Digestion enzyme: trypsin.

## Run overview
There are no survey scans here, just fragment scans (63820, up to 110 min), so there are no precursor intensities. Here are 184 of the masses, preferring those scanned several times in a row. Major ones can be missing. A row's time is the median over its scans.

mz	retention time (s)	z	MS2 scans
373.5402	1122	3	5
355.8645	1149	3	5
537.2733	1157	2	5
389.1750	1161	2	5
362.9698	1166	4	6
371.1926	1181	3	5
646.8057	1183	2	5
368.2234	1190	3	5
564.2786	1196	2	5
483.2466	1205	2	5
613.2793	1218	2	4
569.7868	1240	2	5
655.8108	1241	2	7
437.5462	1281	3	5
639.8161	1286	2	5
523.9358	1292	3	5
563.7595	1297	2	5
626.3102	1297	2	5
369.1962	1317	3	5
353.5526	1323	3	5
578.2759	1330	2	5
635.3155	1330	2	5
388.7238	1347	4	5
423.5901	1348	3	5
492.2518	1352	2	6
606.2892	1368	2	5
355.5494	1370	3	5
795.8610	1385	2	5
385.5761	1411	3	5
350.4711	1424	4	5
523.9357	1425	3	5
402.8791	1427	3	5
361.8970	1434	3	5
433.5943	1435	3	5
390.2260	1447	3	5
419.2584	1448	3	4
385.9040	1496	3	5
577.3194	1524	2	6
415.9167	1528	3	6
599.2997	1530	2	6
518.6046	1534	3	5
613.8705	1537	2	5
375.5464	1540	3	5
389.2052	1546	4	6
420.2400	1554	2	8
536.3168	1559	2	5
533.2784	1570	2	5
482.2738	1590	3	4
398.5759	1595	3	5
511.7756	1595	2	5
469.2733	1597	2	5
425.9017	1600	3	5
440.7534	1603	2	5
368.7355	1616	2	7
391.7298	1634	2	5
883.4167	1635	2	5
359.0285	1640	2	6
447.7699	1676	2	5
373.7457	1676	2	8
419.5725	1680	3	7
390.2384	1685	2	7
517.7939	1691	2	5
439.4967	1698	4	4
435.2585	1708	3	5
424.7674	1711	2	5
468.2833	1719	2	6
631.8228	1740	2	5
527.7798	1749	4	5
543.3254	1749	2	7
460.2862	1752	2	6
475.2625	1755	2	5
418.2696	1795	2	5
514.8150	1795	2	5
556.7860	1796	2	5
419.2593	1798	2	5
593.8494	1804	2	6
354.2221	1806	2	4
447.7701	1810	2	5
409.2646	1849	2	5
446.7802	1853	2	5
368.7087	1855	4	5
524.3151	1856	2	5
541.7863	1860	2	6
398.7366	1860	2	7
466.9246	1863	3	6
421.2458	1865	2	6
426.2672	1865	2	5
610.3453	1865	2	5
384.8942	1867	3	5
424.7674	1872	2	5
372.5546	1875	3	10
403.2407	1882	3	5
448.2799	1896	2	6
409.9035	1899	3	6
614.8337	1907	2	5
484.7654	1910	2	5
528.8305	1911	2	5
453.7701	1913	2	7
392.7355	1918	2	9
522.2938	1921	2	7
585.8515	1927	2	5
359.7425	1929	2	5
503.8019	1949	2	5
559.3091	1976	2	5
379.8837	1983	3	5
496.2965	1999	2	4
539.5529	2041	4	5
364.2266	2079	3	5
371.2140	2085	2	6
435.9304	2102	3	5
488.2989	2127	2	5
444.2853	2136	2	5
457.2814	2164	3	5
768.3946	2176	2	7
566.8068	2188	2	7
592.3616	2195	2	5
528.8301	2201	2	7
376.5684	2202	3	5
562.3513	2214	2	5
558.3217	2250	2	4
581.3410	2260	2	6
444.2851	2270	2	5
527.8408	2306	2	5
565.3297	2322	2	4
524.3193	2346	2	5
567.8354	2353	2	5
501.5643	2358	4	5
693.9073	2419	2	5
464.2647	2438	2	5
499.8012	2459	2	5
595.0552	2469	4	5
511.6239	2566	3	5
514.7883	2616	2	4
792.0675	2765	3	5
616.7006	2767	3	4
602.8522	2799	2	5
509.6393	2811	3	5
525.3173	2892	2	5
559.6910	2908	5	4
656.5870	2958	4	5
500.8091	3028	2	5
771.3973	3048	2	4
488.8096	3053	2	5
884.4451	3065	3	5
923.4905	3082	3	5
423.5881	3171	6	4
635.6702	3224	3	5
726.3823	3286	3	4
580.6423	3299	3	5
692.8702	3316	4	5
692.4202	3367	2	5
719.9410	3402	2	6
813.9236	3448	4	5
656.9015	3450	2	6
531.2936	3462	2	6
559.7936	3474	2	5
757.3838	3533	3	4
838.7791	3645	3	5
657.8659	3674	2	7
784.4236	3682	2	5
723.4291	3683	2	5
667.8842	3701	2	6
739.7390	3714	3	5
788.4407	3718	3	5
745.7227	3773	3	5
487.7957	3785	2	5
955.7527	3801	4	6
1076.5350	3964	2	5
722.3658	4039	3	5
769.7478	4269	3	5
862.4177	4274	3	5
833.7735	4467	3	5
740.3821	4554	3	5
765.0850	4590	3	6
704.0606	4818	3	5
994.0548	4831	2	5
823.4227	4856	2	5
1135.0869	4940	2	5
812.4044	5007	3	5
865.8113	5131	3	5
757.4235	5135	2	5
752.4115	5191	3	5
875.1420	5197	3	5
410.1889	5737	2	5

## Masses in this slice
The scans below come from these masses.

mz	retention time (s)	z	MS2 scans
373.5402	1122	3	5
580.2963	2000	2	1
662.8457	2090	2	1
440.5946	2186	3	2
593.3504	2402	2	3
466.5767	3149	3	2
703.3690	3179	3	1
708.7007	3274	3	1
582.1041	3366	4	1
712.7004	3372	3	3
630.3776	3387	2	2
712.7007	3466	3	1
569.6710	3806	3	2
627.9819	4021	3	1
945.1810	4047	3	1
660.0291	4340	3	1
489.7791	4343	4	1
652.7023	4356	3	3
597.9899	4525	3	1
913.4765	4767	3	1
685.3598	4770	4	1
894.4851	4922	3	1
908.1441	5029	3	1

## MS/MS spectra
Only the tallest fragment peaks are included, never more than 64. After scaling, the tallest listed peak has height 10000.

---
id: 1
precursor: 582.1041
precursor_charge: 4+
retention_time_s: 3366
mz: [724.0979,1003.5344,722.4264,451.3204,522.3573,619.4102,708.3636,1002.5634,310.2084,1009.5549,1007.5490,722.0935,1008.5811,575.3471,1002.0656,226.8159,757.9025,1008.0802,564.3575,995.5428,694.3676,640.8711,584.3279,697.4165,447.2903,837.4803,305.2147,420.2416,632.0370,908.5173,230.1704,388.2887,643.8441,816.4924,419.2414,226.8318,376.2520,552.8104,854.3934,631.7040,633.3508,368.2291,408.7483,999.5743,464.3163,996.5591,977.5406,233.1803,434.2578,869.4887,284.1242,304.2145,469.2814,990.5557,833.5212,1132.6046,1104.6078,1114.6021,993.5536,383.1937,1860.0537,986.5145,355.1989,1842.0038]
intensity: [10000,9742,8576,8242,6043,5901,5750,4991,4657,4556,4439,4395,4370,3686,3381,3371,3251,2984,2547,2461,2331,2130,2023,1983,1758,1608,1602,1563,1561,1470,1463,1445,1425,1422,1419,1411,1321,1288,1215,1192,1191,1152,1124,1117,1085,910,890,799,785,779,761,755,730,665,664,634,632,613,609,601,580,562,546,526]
Annotated peaks: 451.32 y1 +K[TMTpro] | 304.21 y2²⁺ +R | 833.52 y4 +PE | 420.24 b1 +[TMTpro]-D | 584.33 b5²⁺ | 640.87 b6²⁺ +L | 697.42 b7²⁺ +L | 816.49 y4-NH3 | 408.75 y4-NH3²⁺ | 305.21 intact tag
Best candidate: [TMTpro]-DEK[TMTpro]GELLVPERK[TMTpro]
P(correct): 90%
Also possible: none found

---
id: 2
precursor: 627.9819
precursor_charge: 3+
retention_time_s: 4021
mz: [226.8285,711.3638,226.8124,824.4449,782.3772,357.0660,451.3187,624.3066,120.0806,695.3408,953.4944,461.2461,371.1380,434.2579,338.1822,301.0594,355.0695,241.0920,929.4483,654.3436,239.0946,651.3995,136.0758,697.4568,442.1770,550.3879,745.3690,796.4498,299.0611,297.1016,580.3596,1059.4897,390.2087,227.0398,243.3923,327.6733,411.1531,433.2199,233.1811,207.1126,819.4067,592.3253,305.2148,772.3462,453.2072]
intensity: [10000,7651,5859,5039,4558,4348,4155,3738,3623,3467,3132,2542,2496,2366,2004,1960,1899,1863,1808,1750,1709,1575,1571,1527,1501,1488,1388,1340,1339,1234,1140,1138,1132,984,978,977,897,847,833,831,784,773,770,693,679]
Annotated peaks: 390.21 y3 +QSR | 461.25 y4 +A | 624.31 y5 +Y | 695.34 y6 +A | 782.38 y7 +S | 929.45 y8 +F | 434.26 b1 +[TMTpro]-E | 654.34 b3 +YG | 711.36 b4 +G | 824.44 b5 +L | 953.49 b6 +E | 796.45 a5 | 120.08 imm F | 136.08 imm Y | 305.21 intact tag
Best candidate: [TMTpro]-EYGGLEFSAYAQSR
P(correct): 99%
Also possible: none found

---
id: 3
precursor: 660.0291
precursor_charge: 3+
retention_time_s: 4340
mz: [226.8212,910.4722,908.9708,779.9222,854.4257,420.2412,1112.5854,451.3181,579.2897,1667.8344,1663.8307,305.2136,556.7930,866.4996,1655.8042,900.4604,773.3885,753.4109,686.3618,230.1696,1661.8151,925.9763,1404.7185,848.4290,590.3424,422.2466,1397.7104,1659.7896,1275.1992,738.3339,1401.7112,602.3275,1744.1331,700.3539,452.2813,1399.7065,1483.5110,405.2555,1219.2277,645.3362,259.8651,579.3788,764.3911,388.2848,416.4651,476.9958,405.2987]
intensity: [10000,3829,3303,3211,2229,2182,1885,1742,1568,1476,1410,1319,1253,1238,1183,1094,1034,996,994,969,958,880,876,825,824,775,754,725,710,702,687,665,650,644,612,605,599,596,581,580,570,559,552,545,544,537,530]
Annotated peaks: 451.32 y1 +K[TMTpro] | 579.38 y2 +Q | 1112.59 y7 | 556.79 y7²⁺ | 779.92 y11²⁺ | 420.24 b1 +[TMTpro]-D | 590.34 b3 +IG | 753.41 b4 +Y | 866.50 b5 +L | 1399.71 b10 | 686.36 y9-NH3²⁺ | 305.21 intact tag
Best candidate: [TMTpro]-DIGYLPGDIEQK[TMTpro] and a sodium ion in place of a proton (+21.982 Da), position not fixed by the fragments
P(correct): 90%
Also possible: none found

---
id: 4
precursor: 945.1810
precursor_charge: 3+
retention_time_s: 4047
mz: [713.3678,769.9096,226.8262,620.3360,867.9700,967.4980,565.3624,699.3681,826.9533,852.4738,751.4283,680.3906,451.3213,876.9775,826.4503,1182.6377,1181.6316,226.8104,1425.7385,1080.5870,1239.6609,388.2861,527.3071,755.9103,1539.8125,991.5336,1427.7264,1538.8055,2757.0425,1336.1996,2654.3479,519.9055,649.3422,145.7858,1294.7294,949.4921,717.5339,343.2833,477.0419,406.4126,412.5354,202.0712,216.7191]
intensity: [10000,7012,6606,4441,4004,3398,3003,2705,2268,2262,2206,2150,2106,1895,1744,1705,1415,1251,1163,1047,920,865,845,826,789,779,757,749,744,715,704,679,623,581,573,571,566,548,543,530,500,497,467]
Annotated peaks: 451.32 y1 +K[TMTpro] | 565.36 y2 +N | 680.39 y3 +D | 751.43 y4 +A | 852.47 y5 +T | 967.50 y6 +D | 1080.59 y7 +I | 1181.63 y8 +T | 1294.73 y9 +I | 527.31 b6²⁺ | 1239.66 b8 +AD | 620.34 b8²⁺ | 1425.74 b10 +GE | 713.37 b10²⁺ | 1538.81 b11 +L | 769.91 b11²⁺ | 826.45 b12²⁺ +I | 876.98 b13²⁺ +T | 949.49 y6-H2O | 867.97 b13-H2O²⁺ | 826.95 b12²⁺ isotope | 1182.64 y8 isotope | 1539.81 b11 isotope
Best candidate: [TMTpro]-RLYTTNADGELITIDTADNK[TMTpro] isolated at M+1
P(correct): 99%
Also possible: none found

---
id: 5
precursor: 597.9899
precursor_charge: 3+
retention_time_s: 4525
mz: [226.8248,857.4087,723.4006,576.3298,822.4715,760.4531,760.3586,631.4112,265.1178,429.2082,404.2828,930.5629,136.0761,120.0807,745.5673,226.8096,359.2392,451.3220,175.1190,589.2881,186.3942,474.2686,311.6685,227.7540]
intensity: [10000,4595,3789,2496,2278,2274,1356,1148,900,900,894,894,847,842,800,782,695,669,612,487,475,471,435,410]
Annotated peaks: 175.12 y1 +R | 359.24 y3 +AI | 474.27 y4 +D | 589.29 y5 +D | 760.36 y7 +GN | 857.41 y8 +P | 429.21 y8²⁺ | 576.33 b3 +[TMTpro]-GVD | 723.40 b4 +F | 822.47 b5 +V | 120.08 imm F
Best candidate: [TMTpro]-GVDFVIPGNDDAIR
P(correct): 99%
Also possible: none found

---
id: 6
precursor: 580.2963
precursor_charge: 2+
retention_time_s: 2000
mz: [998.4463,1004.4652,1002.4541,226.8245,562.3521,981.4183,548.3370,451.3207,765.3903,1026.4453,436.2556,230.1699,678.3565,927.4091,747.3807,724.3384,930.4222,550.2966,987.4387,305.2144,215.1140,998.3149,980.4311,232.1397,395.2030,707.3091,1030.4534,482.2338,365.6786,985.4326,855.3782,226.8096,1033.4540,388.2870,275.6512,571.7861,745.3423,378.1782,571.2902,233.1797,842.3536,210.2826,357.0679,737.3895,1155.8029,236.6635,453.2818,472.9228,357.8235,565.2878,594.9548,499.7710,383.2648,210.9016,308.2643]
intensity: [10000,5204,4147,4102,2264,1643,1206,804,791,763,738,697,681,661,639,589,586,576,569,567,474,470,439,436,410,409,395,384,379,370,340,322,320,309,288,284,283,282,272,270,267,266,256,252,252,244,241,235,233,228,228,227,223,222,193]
Annotated peaks: 232.14 y2 +GR | 395.20 y3 +Y | 482.23 y4 +S | 724.34 y6 +NQ | 436.26 b1 +[TMTpro]-M | 550.30 b2 +N | 678.36 b3 +Q | 765.39 b4 +S | 215.11 y2-NH3 | 378.18 y3-NH3 | 707.31 y6-NH3 | 747.38 b4-H2O | 737.39 a4 | 571.29 precursor-H2O²⁺ | 571.79 precursor-NH3²⁺ | 305.21 intact tag
Best candidate: [TMTpro]-MNQSYGR
P(correct): 90%
Also possible: none found

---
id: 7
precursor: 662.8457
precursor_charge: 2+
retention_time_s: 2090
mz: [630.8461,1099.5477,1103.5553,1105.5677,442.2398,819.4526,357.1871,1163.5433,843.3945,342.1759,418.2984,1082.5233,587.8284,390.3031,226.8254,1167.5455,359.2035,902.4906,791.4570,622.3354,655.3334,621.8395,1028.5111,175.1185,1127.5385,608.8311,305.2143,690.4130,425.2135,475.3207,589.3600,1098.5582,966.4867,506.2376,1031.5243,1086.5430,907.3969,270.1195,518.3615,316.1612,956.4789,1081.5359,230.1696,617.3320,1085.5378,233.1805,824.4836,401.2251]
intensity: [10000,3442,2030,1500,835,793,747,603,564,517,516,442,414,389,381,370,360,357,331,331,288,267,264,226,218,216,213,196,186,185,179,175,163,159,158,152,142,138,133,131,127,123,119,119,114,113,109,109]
Annotated peaks: 175.12 y1 +R | 359.20 y3 +PS | 506.24 y4 +M[Oxidation] | 907.40 y8 | 418.30 b1 +[TMTpro]-I | 475.32 b2 +G | 589.36 b3 +N | 690.41 b4 +T | 819.45 b5 +E | 966.49 b6 +M[Oxidation] | 342.18 y3-NH3 | 442.24 y4-CH4SO | 843.39 y8-CH4SO | 902.49 b6-CH4SO | 390.30 a1 | 791.46 a5 | 630.85 precursor-CH4SO²⁺ | 305.21 intact tag
Best candidate: [TMTpro]-IGNTEM[Oxidation]PSR
P(correct): 90%
Also possible: none found

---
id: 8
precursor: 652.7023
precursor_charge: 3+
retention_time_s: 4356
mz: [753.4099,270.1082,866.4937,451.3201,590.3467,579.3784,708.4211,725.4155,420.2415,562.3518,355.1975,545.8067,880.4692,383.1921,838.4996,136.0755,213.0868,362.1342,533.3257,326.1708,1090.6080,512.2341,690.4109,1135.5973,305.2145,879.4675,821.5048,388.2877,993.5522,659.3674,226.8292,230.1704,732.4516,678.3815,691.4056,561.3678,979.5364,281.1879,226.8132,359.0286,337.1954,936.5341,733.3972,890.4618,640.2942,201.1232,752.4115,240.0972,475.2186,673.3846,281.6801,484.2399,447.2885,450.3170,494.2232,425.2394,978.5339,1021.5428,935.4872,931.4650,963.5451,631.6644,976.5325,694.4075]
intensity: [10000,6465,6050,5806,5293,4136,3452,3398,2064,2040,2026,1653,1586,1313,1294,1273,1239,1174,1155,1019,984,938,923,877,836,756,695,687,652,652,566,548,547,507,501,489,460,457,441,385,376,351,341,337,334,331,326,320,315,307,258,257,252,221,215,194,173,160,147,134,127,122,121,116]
Relative to scan 3, the neutral mass is about 21.98 Da lighter. The peaks in common include scan 3's b1, b3, b4, b5, y1 and y2. Moved by the same mass, divided by the ion's charge: that scan's y7 to 1090.61, y7²⁺ to 545.81.
Annotated peaks: 451.32 y1 +K[TMTpro] | 579.38 y2 +Q | 708.42 y3 +E | 821.50 y4 +I | 936.53 y5 +D | 993.55 y6 +G | 1090.61 y7 +P | 545.81 y7²⁺ | 420.24 b1 +[TMTpro]-D | 533.33 b2 +I | 590.35 b3 +G | 753.41 b4 +Y | 866.49 b5 +L | 963.55 b6 +P | 1135.60 b8 +GD | 561.37 y2-H2O | 281.68 y2-NH3²⁺ | 690.41 y3-H2O | 976.53 y6-NH3 | 562.35 a3 | 725.42 a4 | 838.50 a5 | 270.11 internal PGD | 383.19 internal LPGD | 512.23 internal PGDIE | 640.29 internal PGDIEQ | 136.08 imm Y | 305.21 intact tag
Best candidate: [TMTpro]-DIGYLPGDIEQK[TMTpro]
P(correct): 99%
Also possible: none found

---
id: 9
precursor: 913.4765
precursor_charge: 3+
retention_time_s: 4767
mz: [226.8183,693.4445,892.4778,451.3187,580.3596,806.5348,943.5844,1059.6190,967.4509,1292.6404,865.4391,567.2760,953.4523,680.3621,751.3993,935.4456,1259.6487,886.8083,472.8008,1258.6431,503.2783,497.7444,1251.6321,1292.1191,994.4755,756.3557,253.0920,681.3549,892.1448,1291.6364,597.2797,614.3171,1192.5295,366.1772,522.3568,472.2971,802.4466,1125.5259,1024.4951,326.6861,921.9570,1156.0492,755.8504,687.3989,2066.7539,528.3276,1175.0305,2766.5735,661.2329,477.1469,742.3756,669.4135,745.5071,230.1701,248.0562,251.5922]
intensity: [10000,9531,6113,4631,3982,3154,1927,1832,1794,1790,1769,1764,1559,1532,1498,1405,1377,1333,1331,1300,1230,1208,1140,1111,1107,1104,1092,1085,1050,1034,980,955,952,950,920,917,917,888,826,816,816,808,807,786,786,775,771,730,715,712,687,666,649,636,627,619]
Annotated peaks: 451.32 y1 +K[TMTpro] | 580.36 y2 +E | 693.44 y3 +L | 806.53 y4 +I | 943.58 y5 +H | 472.30 y5²⁺ | 567.28 b2 +[TMTpro]-M[Oxidation]D | 680.36 b3 +I | 751.40 b4 +A | 865.44 b5 +N | 994.48 b6 +E | 503.28 b2-CH4SO | 687.40 b4-CH4SO | 1192.53 b8-H2O | 892.14 precursor-CH4SO³⁺ | 366.18 internal DHI
Best candidate: [TMTpro]-M[Oxidation]DIANEESVNSAVDHILEK[TMTpro]
P(correct): 99%
Also possible: none found

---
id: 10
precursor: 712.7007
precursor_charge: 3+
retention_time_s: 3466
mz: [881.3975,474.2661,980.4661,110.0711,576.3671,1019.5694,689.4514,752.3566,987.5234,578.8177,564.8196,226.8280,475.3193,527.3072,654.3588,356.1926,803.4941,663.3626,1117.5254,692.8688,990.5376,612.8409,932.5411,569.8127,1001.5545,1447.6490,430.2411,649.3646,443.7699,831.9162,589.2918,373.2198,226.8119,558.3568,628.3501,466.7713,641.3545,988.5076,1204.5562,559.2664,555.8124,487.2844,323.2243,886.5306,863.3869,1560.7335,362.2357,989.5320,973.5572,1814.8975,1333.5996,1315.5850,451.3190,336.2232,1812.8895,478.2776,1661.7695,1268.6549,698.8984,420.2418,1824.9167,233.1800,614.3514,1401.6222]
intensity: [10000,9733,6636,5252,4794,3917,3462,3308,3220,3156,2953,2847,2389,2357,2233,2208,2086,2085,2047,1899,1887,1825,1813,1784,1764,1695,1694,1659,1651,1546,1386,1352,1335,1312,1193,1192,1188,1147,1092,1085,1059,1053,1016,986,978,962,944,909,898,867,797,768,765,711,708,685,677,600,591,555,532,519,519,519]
Annotated peaks: 373.22 y3 +PTR | 474.27 y4 +T | 589.29 y5 +D | 752.36 y6 +Y | 881.40 y7 +E | 980.47 y8 +V | 1117.53 y9 +H | 559.27 y9²⁺ | 1204.56 y10 +S | 1333.60 y11 +T[Formyl] | 1447.65 y12 +N | 1560.73 y13 +I | 1661.77 y14 +T | 362.24 b1 +[TMTpro]-G | 475.32 b2 +I | 576.37 b3 +T | 689.45 b4 +I | 803.49 b5 +N | 932.54 b6 +T[Formyl] | 1019.57 b7 +S | 578.82 b8²⁺ +H | 628.35 b9²⁺ +V | 692.87 b10²⁺ +E | 831.92 b12²⁺ +YD | 356.19 y3-NH3 | 863.39 y7-H2O | 1315.59 y11-H2O | 558.36 b3-H2O | 1001.55 b7-H2O | 569.81 b8-H2O²⁺ | 110.07 imm H
Best candidate: [TMTpro]-GITINT[Formyl]SHVEYDTPTR
P(correct): 90%
Also possible: none found

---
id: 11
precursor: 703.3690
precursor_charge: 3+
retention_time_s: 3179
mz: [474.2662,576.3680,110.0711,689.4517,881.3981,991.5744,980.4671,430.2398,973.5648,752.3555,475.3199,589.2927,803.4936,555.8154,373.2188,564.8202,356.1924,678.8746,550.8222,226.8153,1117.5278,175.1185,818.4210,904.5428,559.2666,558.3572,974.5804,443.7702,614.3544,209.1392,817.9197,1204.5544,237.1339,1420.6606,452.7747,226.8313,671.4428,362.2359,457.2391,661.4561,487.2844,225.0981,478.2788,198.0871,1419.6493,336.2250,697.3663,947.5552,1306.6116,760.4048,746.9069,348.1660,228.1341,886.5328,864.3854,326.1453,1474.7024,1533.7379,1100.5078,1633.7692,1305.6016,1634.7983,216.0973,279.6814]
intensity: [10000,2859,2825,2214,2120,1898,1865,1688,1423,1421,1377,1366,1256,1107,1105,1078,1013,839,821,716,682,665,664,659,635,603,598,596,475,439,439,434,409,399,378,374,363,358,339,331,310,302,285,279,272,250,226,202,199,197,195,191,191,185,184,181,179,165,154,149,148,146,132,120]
Relative to scan 10, the neutral mass is about 28.00 Da lighter. Shared peaks include that scan's y4, y5, y6, y7, y8, y9, y9²⁺ and y10. Moved by the same mass, divided by the ion's charge: scan 10's b6 to 904.54, b7 to 991.57, b8²⁺ to 564.82, b9²⁺ to 614.35, b10²⁺ to 678.87.
Annotated peaks: 175.12 y1 +R | 373.22 y3 +PT | 474.27 y4 +T | 589.29 y5 +D | 752.36 y6 +Y | 881.40 y7 +E | 980.47 y8 +V | 1117.53 y9 +H | 559.27 y9²⁺ | 1204.55 y10 +S | 1305.60 y11 +T | 1419.65 y12 +N | 1633.77 y14 +TI | 362.24 b1 +[TMTpro]-G | 475.32 b2 +I | 576.37 b3 +T | 689.45 b4 +I | 803.49 b5 +N | 904.54 b6 +T | 991.57 b7 +S | 564.82 b8²⁺ +H | 614.35 b9²⁺ +V | 678.87 b10²⁺ +E | 760.40 b11²⁺ +Y | 817.92 b12²⁺ +D | 356.19 y3-NH3 | 457.24 y4-NH3 | 1100.51 y9-NH3 | 558.36 b3-H2O | 671.44 b4-H2O | 886.53 b6-H2O | 973.56 b7-H2O | 555.82 b8-H2O²⁺ | 661.46 a4 | 697.37 precursor-H2O³⁺ | 198.09 internal NT-H2O | 209.14 internal HV-CO | 216.10 internal NT | 225.10 internal SH | 228.13 internal IN | 237.13 internal HV | 326.15 internal TSH | 110.07 imm H | 818.42 b12²⁺ isotope | 1306.61 y11 isotope | 1420.66 y12 isotope
Best candidate: [TMTpro]-GITINTSHVEYDTPTR
P(correct): 99%
Also possible: none found

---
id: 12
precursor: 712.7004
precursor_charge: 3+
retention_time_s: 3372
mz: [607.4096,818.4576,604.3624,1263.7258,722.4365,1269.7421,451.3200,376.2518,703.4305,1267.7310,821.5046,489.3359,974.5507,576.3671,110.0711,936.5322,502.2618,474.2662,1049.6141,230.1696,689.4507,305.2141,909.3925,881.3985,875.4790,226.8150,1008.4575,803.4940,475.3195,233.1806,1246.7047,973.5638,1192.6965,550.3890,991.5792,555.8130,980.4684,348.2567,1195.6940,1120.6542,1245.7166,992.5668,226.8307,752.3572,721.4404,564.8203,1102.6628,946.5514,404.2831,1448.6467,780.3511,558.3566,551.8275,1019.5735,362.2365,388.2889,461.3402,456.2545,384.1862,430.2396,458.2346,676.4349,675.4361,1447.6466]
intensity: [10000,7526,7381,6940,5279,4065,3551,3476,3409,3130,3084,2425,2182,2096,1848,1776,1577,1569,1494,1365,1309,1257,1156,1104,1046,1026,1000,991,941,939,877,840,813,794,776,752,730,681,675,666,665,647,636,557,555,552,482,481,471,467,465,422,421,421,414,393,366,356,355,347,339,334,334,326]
The same precursor as scan 10, but 2 min earlier. A modification may sit on another residue here, which would move the fragments between the two sites. Recurring here: that scan's b1, b2, b3, b4, b5 and y12.
Annotated peaks: 502.26 y4 | 780.35 y6 +YD | 909.39 y7 +E | 1008.46 y8 +V | 1447.65 y12 | 362.24 b1 +[TMTpro]-G | 475.32 b2 +I | 576.37 b3 +T | 689.45 b4 +I | 803.49 b5 +N | 991.58 b7 +TS | 564.82 b8²⁺ +H | 384.19 y3-NH3 | 558.36 b3-H2O | 973.56 b7-H2O | 974.55 b7-NH3 | 555.81 b8-H2O²⁺ | 110.07 imm H | 305.21 intact tag | 1448.65 y12 isotope
Best candidate: [TMTpro]-GITINTSHVEYDTPT[Formyl]R
P(correct): 75%
Also possible: [TMTpro]-GITINTSHVEYDT[Formyl]PTR 10%
The doubt is over which residue is modified.

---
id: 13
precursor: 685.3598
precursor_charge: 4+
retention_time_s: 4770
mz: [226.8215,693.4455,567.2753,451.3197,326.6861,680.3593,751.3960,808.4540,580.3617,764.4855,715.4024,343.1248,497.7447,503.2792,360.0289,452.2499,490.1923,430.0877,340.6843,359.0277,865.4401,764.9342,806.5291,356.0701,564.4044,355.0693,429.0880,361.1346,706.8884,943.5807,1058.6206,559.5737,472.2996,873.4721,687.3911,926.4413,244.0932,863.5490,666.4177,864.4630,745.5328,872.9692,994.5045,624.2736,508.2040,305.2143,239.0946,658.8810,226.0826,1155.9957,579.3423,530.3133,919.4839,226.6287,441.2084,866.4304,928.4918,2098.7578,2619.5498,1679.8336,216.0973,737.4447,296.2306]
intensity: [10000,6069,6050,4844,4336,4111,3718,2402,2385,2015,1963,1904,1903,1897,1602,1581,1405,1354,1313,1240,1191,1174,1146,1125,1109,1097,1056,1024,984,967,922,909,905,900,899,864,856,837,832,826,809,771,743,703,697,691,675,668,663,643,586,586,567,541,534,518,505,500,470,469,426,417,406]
Same neutral mass as scan 9, at another charge and at about the same time. Recurring here: scan 9's b4, b5, y1, y2, y3, y4, y5 and y5²⁺.
Annotated peaks: 451.32 y1 +K[TMTpro] | 580.36 y2 +E | 693.45 y3 +L | 806.53 y4 +I | 943.58 y5 +H | 472.30 y5²⁺ | 1058.62 y6 +D | 579.34 y7²⁺ +V | 715.40 y10²⁺ +NSA | 764.93 y11²⁺ +V | 808.45 y12²⁺ +S | 872.97 y13²⁺ +E | 994.50 y15²⁺ +NE | 452.25 b1 +[TMTpro]-M[Oxidation] | 567.28 b2 +D | 680.36 b3 +I | 751.40 b4 +A | 865.44 b5 +N | 706.89 y10-NH3²⁺ | 864.46 y13-NH3²⁺ | 928.49 y14-H2O²⁺ | 503.28 b2-CH4SO | 216.10 internal NE-CO | 226.08 internal NE-H2O | 244.09 internal NE | 305.21 intact tag | 873.47 y13²⁺ isotope
Best candidate: [TMTpro]-M[Oxidation]DIANEESVNSAVDHILEK[TMTpro]
P(correct): 99%
Also possible: none found

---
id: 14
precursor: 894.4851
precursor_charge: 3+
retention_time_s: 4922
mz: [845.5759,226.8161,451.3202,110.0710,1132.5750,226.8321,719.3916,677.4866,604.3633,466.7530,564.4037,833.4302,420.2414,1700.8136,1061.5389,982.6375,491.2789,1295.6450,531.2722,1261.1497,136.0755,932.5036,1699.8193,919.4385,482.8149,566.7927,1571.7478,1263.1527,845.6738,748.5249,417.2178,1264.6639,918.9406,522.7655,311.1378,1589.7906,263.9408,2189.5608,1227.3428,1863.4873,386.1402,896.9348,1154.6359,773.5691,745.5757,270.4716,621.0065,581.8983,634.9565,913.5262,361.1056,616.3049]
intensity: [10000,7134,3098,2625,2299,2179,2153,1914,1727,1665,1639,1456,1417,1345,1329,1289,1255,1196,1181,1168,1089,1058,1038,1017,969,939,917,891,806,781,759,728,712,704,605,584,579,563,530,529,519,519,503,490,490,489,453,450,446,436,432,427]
Annotated peaks: 451.32 y1 +K[TMTpro] | 564.40 y2 +L | 677.49 y3 +L | 748.52 y4 +A | 845.58 y5 +P | 982.64 y6 +H | 420.24 b1 +[TMTpro]-D | 491.28 b2 +A | 604.36 b3 +I | 719.39 b4 +N[Deamidated] | 833.43 b5 +N | 932.50 b6 +V | 1061.54 b7 +E | 1132.58 b8 +A | 1295.65 b9 +Y | 1571.75 b11 +FE | 1699.82 b12 +Q | 918.94 b13²⁺ +H | 311.14 internal YF | 110.07 imm H | 136.08 imm Y | 919.44 b13²⁺ isotope | 1700.81 b12 isotope
Best candidate: [TMTpro]-DAIN[Deamidated]NVEAYFEQHPALLK[TMTpro]
P(correct): 98%
Also possible: none found

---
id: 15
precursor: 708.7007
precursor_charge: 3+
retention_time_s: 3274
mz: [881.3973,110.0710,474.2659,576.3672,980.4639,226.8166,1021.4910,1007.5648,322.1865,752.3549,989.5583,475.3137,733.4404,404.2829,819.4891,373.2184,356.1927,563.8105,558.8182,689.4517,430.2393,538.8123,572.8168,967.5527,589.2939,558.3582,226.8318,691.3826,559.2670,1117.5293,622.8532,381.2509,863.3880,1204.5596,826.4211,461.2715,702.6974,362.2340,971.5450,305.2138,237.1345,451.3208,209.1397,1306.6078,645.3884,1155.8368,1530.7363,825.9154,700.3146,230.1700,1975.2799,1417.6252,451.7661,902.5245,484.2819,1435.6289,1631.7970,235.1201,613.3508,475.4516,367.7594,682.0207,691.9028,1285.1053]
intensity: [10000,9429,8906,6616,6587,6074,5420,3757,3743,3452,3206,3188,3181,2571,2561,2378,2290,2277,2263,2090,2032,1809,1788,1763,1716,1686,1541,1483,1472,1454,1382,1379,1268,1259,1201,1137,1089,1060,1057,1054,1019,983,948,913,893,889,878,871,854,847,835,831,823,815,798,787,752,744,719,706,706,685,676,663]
Annotated peaks: -
Best candidate: unknown

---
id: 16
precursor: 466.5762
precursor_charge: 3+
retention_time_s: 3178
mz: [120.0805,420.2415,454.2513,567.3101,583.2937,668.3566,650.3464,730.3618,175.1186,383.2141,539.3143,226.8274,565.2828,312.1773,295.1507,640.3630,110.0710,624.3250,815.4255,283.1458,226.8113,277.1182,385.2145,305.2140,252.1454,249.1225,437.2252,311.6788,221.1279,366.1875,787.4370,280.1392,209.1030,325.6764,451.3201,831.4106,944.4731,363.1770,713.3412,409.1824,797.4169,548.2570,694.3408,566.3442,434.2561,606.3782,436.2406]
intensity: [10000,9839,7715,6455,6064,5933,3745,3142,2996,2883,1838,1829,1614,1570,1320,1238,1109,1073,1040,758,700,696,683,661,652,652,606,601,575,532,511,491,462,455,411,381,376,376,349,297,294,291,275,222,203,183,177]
Annotated peaks: 175.12 y1 +R | 312.18 y2 +H | 383.21 y3 +A | 454.25 y4 +A | 583.29 y5 +E | 730.36 y6 +F | 831.41 y7 +T | 420.24 b1 +[TMTpro]-D | 567.31 b2 +F | 668.36 b3 +T | 815.43 b4 +F | 944.47 b5 +E | 295.15 y2-NH3 | 366.19 y3-NH3 | 436.24 y4-H2O | 437.23 y4-NH3 | 565.28 y5-H2O | 283.15 y5-H2O²⁺ | 713.34 y6-NH3 | 650.35 b3-H2O | 797.42 b4-H2O | 539.31 a2 | 640.36 a3 | 209.10 internal AH | 221.13 internal FT-CO | 249.12 internal FT | 277.12 internal FE | 280.14 internal AAH | 409.18 internal EAAH | 110.07 imm H | 120.08 imm F | 305.21 intact tag
Best candidate: [TMTpro]-DFTFEAAHR
P(correct): 99%
Also possible: none found

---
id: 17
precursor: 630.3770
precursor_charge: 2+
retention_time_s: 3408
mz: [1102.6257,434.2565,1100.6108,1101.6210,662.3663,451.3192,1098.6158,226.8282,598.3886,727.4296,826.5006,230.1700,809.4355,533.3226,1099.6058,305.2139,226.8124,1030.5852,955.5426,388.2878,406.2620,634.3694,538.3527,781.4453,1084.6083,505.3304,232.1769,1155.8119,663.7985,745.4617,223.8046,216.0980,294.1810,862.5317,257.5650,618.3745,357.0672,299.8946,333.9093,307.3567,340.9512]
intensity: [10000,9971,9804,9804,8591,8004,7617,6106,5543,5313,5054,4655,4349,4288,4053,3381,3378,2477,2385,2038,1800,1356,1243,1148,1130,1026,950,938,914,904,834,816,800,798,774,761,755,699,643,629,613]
Annotated peaks: -
Best candidate: none found

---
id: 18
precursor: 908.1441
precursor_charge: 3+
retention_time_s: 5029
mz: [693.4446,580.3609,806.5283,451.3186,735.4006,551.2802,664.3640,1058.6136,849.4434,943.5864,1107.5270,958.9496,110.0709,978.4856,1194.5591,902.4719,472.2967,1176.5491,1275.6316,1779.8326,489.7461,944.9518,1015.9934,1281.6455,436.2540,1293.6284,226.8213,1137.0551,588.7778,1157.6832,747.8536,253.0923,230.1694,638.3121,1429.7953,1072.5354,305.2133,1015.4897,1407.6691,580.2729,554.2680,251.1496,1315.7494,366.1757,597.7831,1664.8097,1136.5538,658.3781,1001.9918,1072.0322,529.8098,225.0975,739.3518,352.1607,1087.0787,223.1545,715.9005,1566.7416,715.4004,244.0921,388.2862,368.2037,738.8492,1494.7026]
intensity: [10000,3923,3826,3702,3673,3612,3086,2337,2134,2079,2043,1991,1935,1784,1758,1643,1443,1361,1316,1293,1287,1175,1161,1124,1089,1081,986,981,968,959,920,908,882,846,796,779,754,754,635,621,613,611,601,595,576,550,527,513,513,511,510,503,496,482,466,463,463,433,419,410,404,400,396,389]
Compared with scan 9, this peptide measures about 16.00 Da lighter. Recurring here: that scan's y1, y2, y3, y4, y5 and y5²⁺. Shifted by that mass: that scan's b2 to 551.28, b3 to 664.36, b4 to 735.40, b5 to 849.44, b6 to 978.49.
Annotated peaks: 451.32 y1 +K[TMTpro] | 580.36 y2 +E | 693.44 y3 +L | 806.53 y4 +I | 943.59 y5 +H | 472.30 y5²⁺ | 1058.61 y6 +D | 529.81 y6²⁺ | 1157.68 y7 +V | 1315.75 y9 +SA | 658.38 y9²⁺ | 1429.80 y10 +N | 715.40 y10²⁺ | 436.25 b1 +[TMTpro]-M | 551.28 b2 +D | 664.36 b3 +I | 735.40 b4 +A | 849.44 b5 +N | 978.49 b6 +E | 1107.53 b7 +E | 1194.56 b8 +S | 1293.63 b9 +V | 1407.67 b10 +N | 1494.70 b11 +S | 1664.81 b13 +AV | 1779.83 b14 +D | 958.95 b15²⁺ +H | 1015.49 b16²⁺ +I | 1072.03 b17²⁺ +L | 1136.55 b18²⁺ +E | 1176.55 b8-H2O | 902.47 precursor-NH3³⁺ | 223.15 internal HI-CO | 225.10 internal DH-CO | 244.09 internal NE | 251.15 internal HI | 253.09 internal DH | 352.16 internal VDH | 366.18 internal DHI | 110.07 imm H | 305.21 intact tag | 715.90 y10²⁺ isotope | 1015.99 b16²⁺ isotope | 1072.54 b17²⁺ isotope | 1137.06 b18²⁺ isotope
Best candidate: [TMTpro]-MDIANEESVNSAVDHILEK[TMTpro]
P(correct): 99%
Also possible: none found

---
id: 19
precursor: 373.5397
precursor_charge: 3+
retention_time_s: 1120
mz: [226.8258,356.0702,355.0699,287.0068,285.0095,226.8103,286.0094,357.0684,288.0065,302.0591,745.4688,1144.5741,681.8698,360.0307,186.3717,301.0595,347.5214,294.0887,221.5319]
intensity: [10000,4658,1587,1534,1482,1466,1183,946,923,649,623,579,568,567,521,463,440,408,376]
Annotated peaks: -
Best candidate: unassigned

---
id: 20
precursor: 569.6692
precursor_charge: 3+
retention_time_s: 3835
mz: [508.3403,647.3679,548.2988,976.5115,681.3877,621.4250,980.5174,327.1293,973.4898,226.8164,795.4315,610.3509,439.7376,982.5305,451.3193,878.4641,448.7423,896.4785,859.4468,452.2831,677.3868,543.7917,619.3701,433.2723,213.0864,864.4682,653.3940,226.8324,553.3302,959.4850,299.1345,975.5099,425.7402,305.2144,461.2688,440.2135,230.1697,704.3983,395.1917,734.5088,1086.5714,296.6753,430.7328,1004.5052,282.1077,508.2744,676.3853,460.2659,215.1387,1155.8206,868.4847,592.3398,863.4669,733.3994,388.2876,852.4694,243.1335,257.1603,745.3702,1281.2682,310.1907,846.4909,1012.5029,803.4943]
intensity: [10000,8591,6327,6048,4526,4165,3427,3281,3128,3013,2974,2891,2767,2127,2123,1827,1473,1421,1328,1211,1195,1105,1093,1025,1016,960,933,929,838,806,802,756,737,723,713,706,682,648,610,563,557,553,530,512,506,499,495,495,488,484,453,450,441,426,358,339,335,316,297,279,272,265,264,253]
Annotated peaks: 451.32 y1 +K[TMTpro] | 508.34 y2 +G | 621.43 y3 +I | 734.51 y4 +L | 433.27 b1 +[TMTpro]-Q | 548.30 b2 +D | 647.37 b3 +V | 859.45 b5 +PD | 973.49 b6 +N | 1086.57 b7 +L | 619.37 a3 | 327.13 internal PDN | 440.21 internal PDNL | 305.21 intact tag
Best candidate: [TMTpro]-QDVPDNLIGK[TMTpro]
P(correct): 99%
Also possible: none found

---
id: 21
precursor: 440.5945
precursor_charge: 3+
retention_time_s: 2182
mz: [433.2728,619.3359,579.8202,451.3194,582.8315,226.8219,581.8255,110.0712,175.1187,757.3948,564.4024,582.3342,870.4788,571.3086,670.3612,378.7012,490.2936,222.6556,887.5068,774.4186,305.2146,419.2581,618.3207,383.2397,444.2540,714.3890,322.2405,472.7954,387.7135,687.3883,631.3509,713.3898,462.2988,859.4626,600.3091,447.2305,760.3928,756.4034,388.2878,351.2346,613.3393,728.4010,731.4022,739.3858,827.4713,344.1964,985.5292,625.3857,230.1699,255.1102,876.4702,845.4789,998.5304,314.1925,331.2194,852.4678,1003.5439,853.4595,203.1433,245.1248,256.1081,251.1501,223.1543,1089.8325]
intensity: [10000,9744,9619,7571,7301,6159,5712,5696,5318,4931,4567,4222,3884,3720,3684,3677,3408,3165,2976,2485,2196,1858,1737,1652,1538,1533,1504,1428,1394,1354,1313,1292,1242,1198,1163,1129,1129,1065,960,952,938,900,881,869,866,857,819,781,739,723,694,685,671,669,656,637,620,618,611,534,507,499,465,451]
Annotated peaks: 175.12 y1 +R | 331.22 y2 +R | 222.66 y3²⁺ +L | 687.39 y6 +GGE | 344.20 y6²⁺ | 774.42 y7 +S | 387.71 y7²⁺ | 887.51 y8 +L | 444.25 y8²⁺ | 433.27 b1 +[TMTpro]-Q | 876.47 b6 | 314.19 y2-NH3 | 613.34 y5-NH3 | 670.36 y6-NH3 | 756.40 y7-H2O | 757.39 y7-NH3 | 870.48 y8-NH3 | 305.21 intact tag
Best candidate: [TMTpro]-QLSGGELRR
P(correct): 98%
Also possible: none found

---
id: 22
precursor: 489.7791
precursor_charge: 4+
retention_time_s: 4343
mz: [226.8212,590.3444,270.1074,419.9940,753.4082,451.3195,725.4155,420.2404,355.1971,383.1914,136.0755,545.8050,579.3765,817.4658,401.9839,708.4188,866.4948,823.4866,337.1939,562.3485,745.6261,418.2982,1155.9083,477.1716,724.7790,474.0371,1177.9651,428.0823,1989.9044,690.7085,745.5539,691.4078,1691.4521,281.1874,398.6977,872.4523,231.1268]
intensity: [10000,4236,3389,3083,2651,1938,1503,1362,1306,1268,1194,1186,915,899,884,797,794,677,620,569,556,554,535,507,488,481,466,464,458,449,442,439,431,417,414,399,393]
The same neutral mass as scan 8, at another charge and at about the same time. The peaks in common include that scan's b1, b3, b4, b5, y1, y2, y3 and y7²⁺.
Annotated peaks: 451.32 y1 +K[TMTpro] | 579.38 y2 +Q | 708.42 y3 +E | 545.81 y7²⁺ | 420.24 b1 +[TMTpro]-D | 590.34 b3 +IG | 753.41 b4 +Y | 866.49 b5 +L | 562.35 a3 | 725.42 a4 | 270.11 internal PGD | 383.19 internal LPGD | 136.08 imm Y
Best candidate: [TMTpro]-DIGYLPGDIEQK[TMTpro]
P(correct): 99%
Also possible: none found

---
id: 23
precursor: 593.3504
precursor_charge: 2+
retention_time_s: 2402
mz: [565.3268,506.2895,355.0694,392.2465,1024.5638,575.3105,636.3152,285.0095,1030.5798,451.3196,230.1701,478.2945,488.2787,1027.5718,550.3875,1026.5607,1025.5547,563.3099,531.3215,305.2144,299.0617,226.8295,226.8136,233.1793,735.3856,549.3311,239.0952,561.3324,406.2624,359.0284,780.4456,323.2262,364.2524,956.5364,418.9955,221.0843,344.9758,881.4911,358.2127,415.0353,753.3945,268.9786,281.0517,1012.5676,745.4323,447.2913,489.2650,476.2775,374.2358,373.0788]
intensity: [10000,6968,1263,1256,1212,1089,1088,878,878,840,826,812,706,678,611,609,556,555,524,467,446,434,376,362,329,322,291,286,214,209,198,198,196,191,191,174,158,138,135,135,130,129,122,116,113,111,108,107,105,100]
Annotated peaks: -
Best candidate: none found

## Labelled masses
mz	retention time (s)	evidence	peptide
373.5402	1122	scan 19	unassigned
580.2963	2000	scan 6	[TMTpro]-MNQSYGR
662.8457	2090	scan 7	[TMTpro]-IGNTEM[Oxidation]PSR
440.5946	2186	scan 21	[TMTpro]-QLSGGELRR
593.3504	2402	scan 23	unassigned
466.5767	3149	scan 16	[TMTpro]-DFTFEAAHR
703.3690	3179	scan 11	[TMTpro]-GITINTSHVEYDTPTR
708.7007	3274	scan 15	unassigned
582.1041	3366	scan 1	[TMTpro]-DEK[TMTpro]GELLVPERK[TMTpro]
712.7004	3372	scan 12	[TMTpro]-GITINTSHVEYDTPT[Formyl]R (site uncertain)
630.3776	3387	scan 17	unassigned
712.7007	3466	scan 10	[TMTpro]-GITINT[Formyl]SHVEYDTPTR
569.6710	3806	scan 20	[TMTpro]-QDVPDNLIGK[TMTpro]
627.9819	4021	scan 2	[TMTpro]-EYGGLEFSAYAQSR
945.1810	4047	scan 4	[TMTpro]-RLYTTNADGELITIDTADNK[TMTpro] isolated at M+1
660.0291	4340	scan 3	[TMTpro]-DIGYLPGDIEQK[TMTpro] + a sodium ion in place of a proton (+21.982 Da) (site open)
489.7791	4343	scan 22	[TMTpro]-DIGYLPGDIEQK[TMTpro]
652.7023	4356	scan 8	[TMTpro]-DIGYLPGDIEQK[TMTpro]
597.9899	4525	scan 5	[TMTpro]-GVDFVIPGNDDAIR
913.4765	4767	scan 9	[TMTpro]-M[Oxidation]DIANEESVNSAVDHILEK[TMTpro]
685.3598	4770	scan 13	[TMTpro]-M[Oxidation]DIANEESVNSAVDHILEK[TMTpro]
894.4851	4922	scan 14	[TMTpro]-DAIN[Deamidated]NVEAYFEQHPALLK[TMTpro]
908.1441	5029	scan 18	[TMTpro]-MDIANEESVNSAVDHILEK[TMTpro]